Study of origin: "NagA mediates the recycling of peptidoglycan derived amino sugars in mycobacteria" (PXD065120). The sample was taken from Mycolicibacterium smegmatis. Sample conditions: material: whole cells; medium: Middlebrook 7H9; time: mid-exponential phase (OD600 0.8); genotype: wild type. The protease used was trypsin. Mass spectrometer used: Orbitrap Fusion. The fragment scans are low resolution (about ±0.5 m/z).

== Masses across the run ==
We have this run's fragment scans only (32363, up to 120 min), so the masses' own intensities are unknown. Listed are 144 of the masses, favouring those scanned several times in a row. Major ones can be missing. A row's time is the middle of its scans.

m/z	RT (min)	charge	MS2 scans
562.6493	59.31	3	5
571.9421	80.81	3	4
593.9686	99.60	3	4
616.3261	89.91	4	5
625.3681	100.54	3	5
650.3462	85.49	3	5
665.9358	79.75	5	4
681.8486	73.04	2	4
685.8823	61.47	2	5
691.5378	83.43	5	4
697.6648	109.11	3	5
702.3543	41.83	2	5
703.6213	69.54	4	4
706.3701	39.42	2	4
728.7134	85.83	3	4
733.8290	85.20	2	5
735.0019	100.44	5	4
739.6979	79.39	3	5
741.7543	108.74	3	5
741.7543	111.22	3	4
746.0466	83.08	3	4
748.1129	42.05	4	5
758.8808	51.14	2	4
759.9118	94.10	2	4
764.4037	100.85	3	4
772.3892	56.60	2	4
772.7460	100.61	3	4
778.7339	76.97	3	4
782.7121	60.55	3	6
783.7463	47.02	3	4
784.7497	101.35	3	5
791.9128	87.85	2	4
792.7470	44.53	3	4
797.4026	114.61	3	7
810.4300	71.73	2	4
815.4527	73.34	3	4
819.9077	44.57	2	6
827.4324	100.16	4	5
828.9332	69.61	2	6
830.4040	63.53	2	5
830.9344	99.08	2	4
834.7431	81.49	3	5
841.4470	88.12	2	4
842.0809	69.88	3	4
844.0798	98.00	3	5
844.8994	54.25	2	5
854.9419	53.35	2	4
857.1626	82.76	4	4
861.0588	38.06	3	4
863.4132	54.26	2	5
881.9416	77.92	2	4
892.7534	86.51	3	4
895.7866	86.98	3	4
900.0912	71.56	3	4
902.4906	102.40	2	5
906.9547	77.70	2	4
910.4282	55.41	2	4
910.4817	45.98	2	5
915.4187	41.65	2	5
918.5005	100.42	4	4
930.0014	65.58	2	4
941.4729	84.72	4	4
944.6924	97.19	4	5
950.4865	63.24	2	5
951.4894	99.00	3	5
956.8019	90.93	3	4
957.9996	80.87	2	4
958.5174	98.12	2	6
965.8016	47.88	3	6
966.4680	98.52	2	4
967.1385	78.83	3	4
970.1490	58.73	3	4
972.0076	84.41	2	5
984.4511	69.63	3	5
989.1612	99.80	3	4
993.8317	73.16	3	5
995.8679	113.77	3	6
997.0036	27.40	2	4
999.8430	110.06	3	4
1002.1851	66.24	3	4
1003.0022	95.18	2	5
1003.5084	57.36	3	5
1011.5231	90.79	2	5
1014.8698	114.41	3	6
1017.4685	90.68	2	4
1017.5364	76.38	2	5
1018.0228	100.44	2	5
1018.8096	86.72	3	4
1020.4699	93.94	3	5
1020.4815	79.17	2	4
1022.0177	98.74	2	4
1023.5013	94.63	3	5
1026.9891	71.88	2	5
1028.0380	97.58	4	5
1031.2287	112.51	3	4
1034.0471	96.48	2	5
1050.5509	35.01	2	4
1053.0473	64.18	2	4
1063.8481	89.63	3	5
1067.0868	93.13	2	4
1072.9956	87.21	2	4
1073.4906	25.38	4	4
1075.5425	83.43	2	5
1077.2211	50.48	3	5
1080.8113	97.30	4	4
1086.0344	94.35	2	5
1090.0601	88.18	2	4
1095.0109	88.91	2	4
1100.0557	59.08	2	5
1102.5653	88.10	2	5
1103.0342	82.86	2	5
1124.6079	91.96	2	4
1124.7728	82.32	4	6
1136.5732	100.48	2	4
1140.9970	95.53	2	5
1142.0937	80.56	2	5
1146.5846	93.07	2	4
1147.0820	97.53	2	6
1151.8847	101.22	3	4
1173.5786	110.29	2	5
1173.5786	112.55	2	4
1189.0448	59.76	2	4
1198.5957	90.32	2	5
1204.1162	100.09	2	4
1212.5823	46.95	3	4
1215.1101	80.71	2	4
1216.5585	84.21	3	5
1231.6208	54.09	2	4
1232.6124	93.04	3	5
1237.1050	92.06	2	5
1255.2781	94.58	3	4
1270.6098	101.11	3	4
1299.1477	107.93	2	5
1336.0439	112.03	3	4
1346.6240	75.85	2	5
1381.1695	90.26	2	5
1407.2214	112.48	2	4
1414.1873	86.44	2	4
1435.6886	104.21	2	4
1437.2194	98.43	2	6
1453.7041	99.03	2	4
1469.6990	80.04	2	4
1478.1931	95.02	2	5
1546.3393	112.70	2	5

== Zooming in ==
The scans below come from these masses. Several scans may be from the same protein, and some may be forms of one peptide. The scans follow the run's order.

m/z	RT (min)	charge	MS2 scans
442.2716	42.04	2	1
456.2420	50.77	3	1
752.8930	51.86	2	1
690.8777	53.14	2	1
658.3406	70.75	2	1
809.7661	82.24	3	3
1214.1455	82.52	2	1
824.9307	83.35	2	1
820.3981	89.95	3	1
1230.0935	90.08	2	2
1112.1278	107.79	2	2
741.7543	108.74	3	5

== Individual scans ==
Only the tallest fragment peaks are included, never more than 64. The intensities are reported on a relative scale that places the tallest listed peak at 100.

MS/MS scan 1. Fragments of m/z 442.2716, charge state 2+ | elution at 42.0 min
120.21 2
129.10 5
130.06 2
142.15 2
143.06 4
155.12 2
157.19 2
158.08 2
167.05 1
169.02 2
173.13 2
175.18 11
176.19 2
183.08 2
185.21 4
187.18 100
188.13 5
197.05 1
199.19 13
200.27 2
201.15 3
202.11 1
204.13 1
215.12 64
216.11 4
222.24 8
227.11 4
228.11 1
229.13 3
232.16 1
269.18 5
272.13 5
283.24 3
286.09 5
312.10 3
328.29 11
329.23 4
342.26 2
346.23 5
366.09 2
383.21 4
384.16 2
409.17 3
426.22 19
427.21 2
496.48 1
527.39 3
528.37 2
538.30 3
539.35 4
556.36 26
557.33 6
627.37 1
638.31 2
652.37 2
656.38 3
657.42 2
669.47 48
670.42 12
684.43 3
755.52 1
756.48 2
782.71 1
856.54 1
Annotation:
y1 +R 175.18
y3 +GN 346.23
y4 2+ +P 222.24
y5 +L 556.36
y6 +L 669.47
b2 +TL 215.12
b3 +L 328.29
y1-H2O 157.19
y2-NH3 272.13
y4-NH3 426.22
y5-NH3 539.35
a2 187.18
y4-NH3 13C 427.21
y5 13C 557.33
y6 13C 670.42
Potential peptides:
- TLLLPGNR - 99%

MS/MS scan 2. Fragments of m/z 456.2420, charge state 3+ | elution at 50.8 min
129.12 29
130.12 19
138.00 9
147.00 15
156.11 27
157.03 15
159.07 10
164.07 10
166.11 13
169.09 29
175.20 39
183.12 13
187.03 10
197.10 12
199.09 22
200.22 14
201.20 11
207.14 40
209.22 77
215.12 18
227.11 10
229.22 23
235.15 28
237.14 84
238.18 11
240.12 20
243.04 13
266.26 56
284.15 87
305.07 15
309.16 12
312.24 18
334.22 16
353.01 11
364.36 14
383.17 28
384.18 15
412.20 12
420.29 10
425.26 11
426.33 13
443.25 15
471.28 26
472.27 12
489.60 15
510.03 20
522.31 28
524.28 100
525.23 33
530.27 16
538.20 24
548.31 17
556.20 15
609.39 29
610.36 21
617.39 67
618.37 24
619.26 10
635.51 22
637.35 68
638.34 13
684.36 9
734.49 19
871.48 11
Annotation:
y1 +K 147.00
y2 +H 284.15
y3 +V 383.17
y4 +F 530.27
y5 +S 617.39
b2 +HV 237.14
b5 +DGD 524.28
b6 +L 637.35
y1-H2O 129.12
b3-H2O 334.22
a2 209.22
b5 13C 525.23
y5 13C 618.37
b6 13C 638.34
Potential peptides:
- HVDGDLLSFVHK - 99%

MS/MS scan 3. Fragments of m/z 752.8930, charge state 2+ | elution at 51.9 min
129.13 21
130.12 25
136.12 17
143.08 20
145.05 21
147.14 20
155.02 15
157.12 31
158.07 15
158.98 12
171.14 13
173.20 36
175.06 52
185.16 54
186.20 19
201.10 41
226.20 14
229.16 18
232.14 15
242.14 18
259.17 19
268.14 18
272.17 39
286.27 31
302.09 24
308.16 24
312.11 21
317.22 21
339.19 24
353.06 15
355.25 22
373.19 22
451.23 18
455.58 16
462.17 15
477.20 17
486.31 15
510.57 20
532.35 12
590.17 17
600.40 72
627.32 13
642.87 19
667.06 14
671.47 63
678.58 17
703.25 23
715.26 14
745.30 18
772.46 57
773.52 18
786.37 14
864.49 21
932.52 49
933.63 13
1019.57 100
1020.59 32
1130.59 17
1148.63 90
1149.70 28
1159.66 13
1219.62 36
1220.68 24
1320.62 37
Annotation:
y1 +R 175.06
y3 +AA 317.22
y6 +GLL 600.40
y7 +A 671.47
y8 +T 772.46
y9 +C(cam) 932.52
y10 +S 1019.57
y10 2+ 510.57
y11 +E 1148.63
y12 +A 1219.62
y13 +T 1320.62
b2 +IA 185.16
b3 +T 286.27
b5 +AE 486.31
y2-NH3 229.16
y11-H2O 1130.59
b3-H2O 268.14
b4-H2O 339.19
b7-H2O 715.26
a2 157.12
y8 13C 773.52
y9 13C 933.63
y10 13C 1020.59
y11 13C 1149.70
y12 13C 1220.68
Potential peptides:
- IATAESC(cam)TAGLLAAR - 99%

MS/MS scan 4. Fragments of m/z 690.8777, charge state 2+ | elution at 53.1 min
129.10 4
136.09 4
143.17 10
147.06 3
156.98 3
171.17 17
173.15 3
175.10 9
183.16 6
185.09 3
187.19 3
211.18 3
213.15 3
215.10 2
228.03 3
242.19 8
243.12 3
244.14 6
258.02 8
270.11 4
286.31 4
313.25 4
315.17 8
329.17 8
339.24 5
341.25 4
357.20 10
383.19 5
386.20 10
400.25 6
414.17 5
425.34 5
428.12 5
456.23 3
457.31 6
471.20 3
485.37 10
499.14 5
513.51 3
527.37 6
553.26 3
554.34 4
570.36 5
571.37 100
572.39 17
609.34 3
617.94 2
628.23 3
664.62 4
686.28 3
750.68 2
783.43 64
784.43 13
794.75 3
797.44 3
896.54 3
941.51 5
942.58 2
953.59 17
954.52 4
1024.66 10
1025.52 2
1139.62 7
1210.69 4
Annotation:
y1 +R 175.10
y5 571.37
y6 +D 686.28
y7 +P 783.43
y8 +I 896.54
y9 +G 953.59
y10 +A 1024.66
y11 +D 1139.62
y12 +A 1210.69
b2 +VA 171.17
b3 +A 242.19
b4 +D 357.20
b5 +A 428.12
b6 +G 485.37
y4-H2O 456.23
y5-NH3 554.34
b4-H2O 339.24
a2 143.17
a4 329.17
a5 400.25
y5 13C 572.39
y7 13C 784.43
y9 13C 954.52
y10 13C 1025.52
Potential peptides:
- VAADAGIPDPTVVR - 99%

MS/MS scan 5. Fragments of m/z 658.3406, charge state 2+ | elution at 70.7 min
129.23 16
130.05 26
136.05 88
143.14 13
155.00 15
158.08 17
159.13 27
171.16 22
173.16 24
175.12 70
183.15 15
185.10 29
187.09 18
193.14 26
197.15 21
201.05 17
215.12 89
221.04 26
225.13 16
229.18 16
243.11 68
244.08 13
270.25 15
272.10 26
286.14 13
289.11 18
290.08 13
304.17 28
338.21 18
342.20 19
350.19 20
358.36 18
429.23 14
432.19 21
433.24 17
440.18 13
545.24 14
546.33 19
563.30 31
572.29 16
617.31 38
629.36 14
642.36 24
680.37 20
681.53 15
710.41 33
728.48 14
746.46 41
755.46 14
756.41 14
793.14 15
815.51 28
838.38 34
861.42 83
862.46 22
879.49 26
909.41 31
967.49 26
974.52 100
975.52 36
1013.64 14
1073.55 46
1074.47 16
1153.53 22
Annotation:
y1 +R 175.12
y2 +E 304.17
y3 +E 433.24
y4 +L 546.33
y5 +A 617.31
y6 +E 746.46
y7 +D 861.42
y8 +L 974.52
y9 +V 1073.55
b2 +EL 243.11
b3 +V 342.20
y1-NH3 158.08
y2-H2O 286.14
b2-H2O 225.13
a2 215.12
y7 13C 862.46
y8 13C 975.52
y9 13C 1074.47
Potential peptides:
- ELVLDEALEER - 99%

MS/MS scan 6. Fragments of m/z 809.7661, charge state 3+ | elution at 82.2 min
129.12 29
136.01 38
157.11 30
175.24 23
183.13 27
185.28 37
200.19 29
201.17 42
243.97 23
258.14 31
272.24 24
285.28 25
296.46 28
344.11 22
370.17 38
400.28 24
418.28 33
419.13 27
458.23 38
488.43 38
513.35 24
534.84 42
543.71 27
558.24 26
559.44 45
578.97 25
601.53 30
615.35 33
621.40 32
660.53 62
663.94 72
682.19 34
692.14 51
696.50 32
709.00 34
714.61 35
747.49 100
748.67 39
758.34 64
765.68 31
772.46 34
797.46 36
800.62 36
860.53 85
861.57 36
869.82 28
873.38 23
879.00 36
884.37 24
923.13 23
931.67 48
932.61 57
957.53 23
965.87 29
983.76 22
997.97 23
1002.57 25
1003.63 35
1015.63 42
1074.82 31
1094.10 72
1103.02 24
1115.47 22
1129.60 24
Annotation:
y1 +R 175.24
y4 +VTL 488.43
y5 +A 559.44
y6 +T 660.53
y7 +S 747.49
y8 +L 860.53
y9 +A 931.67
y10 +A 1002.57
y17 2+ 800.62
b2 +AG 129.12
b20 2+ 884.37
y1-H2O 157.11
y7 13C 748.67
y8 13C 861.57
Potential peptides:
- AGLPGSTEDKGAQAAAAALSTAVTLR - 90%

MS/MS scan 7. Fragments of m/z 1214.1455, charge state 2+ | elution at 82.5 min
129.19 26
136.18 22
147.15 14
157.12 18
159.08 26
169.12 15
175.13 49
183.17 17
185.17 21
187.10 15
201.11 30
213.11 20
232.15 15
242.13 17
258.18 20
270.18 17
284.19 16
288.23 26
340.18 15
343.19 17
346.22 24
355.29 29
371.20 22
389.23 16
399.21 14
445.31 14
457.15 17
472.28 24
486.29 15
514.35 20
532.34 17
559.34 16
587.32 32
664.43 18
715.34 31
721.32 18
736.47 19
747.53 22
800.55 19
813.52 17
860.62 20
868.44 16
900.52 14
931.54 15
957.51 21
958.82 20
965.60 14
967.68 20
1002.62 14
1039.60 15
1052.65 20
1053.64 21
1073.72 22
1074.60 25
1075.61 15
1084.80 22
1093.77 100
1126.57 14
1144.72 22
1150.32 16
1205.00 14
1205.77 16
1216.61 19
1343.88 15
The same neutral mass as scan 6, in a different charge state and at about the same time. The peaks in common include that scan's b2, y1, y5, y7, y8, y9 and y10.
Annotation:
y1 +R 175.13
y2 +L 288.23
y3 +T 389.23
y5 +AV 559.34
y7 +ST 747.53
y8 +L 860.62
y9 +A 931.54
y10 +A 1002.62
y11 +A 1073.72
y12 +A 1144.72
y14 +QA 1343.88
y16 2+ +GA 736.47
y23 2+ 1093.77
y24 2+ +L 1150.32
b2 +AG 129.19
b3 +L 242.13
y1-H2O 157.12
y2-H2O 270.18
y17 2+ or a9 800.55
Potential peptides:
- AGLPGSTEDKGAQAAAAALSTAVTLR - 99%

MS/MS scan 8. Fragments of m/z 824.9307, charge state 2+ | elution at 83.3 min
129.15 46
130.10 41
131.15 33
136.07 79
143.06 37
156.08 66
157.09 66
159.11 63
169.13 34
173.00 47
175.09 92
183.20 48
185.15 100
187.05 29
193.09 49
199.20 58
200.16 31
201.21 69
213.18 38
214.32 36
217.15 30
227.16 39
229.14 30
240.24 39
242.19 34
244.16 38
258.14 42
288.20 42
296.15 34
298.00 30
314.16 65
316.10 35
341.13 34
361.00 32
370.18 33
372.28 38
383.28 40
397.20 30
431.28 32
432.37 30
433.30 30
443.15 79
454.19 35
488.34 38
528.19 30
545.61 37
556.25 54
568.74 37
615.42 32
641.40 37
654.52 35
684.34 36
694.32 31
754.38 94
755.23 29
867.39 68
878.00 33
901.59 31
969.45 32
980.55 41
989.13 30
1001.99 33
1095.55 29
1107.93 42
Annotation:
y1 +H 156.08
y3 +GQ 341.13
y4 +L 454.19
y7 +AND 754.38
y8 +L 867.39
y9 +I 980.55
b2 +LI 227.16
a2 199.20
a3 296.15
y7 13C 755.23
Potential peptides:
- LIPSEEILANDLGQH - 90%

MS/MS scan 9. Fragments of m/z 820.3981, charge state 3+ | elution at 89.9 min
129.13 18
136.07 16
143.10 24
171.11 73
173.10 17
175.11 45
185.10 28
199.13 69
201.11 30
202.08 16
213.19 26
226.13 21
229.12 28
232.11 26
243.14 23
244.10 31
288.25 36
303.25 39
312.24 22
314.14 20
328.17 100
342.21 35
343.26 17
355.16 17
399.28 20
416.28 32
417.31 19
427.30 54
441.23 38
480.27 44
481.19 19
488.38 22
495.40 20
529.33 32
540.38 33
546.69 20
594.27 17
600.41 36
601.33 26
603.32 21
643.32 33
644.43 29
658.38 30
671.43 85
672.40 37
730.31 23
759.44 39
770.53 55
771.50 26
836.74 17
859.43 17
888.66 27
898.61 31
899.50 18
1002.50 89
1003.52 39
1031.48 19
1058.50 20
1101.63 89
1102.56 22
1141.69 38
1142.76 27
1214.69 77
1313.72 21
Annotation:
y1 +R 175.11
y2 +G 232.11
y3 +A 303.25
y4 +L 416.28
y5 +L 529.33
y6 +A 600.41
y7 +A 671.43
y8 +V 770.53
y9 +Q 898.61
y11 +DQ 1141.69
b5 480.27
b6 +Y 643.32
b7 +S 730.31
b8 +E 859.43
b10 +DG 1031.48
y4-NH3 399.28
Imm-Y 136.07
b5 13C 481.19
y7 13C 672.40
y8 13C 771.50
y9 13C 899.50
y11 13C 1142.76
Potential peptides:
- HGDAVYSEDGSTVDQQVAALLAGR - 99%

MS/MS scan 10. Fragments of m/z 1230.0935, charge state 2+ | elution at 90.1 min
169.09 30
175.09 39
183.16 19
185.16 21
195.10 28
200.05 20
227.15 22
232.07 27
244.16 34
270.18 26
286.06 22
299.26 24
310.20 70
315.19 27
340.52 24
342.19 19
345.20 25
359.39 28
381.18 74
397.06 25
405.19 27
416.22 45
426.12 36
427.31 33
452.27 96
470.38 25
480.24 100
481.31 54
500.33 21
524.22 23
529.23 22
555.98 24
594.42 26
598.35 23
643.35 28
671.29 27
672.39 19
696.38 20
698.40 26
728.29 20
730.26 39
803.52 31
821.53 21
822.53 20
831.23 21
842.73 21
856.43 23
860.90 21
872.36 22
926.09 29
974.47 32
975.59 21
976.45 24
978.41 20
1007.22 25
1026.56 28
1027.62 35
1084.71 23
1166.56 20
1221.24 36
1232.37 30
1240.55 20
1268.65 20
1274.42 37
Same neutral mass as scan 9, in a different charge state and at about the same time. Recurring here: scan 9's b5, b6, b7, y1, y2, y4, y5 and y7.
Annotation:
y1 +R 175.09
y2 +G 232.07
y4 +LA 416.22
y5 +L 529.23
y7 +AA 671.29
y10 +QQV 1026.56
y12 +VD 1240.55
b2 +HG 195.10
b3 +D 310.20
b4 +A 381.18
b5 +V 480.24
b6 +Y 643.35
b7 +S 730.26
b9 +ED 974.47
a5 452.27
a8 831.23
p-H2O 2+ 1221.24
b9 13C 975.59
Potential peptides:
- HGDAVYSEDGSTVDQQVAALLAGR - 99%

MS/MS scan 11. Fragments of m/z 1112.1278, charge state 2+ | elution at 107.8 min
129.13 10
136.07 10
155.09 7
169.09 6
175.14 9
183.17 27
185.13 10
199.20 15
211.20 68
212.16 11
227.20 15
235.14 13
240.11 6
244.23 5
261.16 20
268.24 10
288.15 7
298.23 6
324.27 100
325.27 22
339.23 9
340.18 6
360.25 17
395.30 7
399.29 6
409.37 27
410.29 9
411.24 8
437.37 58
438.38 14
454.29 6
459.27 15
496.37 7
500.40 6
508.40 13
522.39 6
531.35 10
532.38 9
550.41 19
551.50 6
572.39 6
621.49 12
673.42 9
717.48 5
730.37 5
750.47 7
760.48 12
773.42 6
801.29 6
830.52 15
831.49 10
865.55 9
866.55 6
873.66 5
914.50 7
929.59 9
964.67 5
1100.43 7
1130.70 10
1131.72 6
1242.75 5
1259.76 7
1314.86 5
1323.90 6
Annotation:
y2 +NK 261.16
y3 +V 360.25
y4 +V 459.27
y5 +L 572.39
y6 +T 673.42
y7 +S 760.48
y8 +L 873.66
y11 +GEA 1130.70
y12 +E 1259.76
b2 +PL 211.20
b3 +L 324.27
b4 +I 437.37
b5 +I 550.41
b6 +A 621.49
b7 +E 750.47
b8 +D 865.55
b9 +V 964.67
y1-H2O 129.13
y2-NH3 244.23
y12-NH3 1242.75
a2 183.17
a4 409.37
a5 522.39
b4 13C 438.38
b5 13C 551.50
b8 13C 866.55
y11 13C 1131.72
Potential peptides:
- PLLIIAEDVEGEALSTLVVNK - 90%

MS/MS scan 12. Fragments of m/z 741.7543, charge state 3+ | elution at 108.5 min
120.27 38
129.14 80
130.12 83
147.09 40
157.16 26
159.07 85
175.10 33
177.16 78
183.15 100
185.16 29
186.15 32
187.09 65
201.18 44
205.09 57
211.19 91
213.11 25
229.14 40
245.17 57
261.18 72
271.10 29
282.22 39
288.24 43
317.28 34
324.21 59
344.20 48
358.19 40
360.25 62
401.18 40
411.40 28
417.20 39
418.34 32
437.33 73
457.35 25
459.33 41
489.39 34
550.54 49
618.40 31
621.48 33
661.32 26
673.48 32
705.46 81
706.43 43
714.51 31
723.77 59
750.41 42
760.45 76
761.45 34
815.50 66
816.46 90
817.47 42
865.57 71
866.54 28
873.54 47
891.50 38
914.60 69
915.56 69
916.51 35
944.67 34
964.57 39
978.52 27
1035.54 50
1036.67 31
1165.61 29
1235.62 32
The same neutral mass as scan 11, in a different charge state. Recurring here: scan 11's b8, b9, y2, y3, y4, y6, y7 and y8.
Annotation:
y1 +K 147.09
y2 +N 261.18
y3 +V 360.25
y4 +V 459.33
y6 +TL 673.48
y7 +S 760.45
y8 +L 873.54
y9 +A 944.67
b2 +PL 211.19
b3 +L 324.21
b4 +I 437.33
b6 +IA 621.48
b7 +E 750.41
b8 +D 865.57
b9 +V 964.57
y1-H2O 129.14
a2 183.15
y7 13C 761.45
b8 13C 866.54
Potential peptides:
- PLLIIAEDVEGEALSTLVVNK - 90%

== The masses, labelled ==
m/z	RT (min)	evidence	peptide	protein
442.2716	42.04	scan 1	TLLLPGNR	cinA
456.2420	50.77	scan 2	HVDGDLLSFVHK	hmgA
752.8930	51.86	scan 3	IATAESC(cam)TAGLLAAR	cinA
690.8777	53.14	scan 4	VAADAGIPDPTVVR	ribH
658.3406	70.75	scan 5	ELVLDEALEER	cinA
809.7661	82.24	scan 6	AGLPGSTEDKGAQAAAAALSTAVTLR	ribH
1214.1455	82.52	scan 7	AGLPGSTEDKGAQAAAAALSTAVTLR	ribH
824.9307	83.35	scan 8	LIPSEEILANDLGQH	hmgA
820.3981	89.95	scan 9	HGDAVYSEDGSTVDQQVAALLAGR	cinA
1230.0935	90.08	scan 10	HGDAVYSEDGSTVDQQVAALLAGR	cinA
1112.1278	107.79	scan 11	PLLIIAEDVEGEALSTLVVNK	groEL2
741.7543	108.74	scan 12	PLLIIAEDVEGEALSTLVVNK	groEL2

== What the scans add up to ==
- Scans 1, 3, 5, 9 and 10: 4 peptides of CinA-like protein (cinA, A0QY28). These scans cover residues 91-101, 261-284, 286-300 and 396-403 of its 427 residues.
- Scans 2 and 8: 2 peptides of Homogentisate 1,2-dioxygenase (hmgA, A0QU48). These scans cover residues 103-114 and 353-367 of its 367 residues.
- Scans 4, 6 and 7: 2 peptides of 6,7-dimethyl-8-ribityllumazine synthase (ribH, I7FD83). These scans cover residues 41-54 and 128-153 of its 158 residues.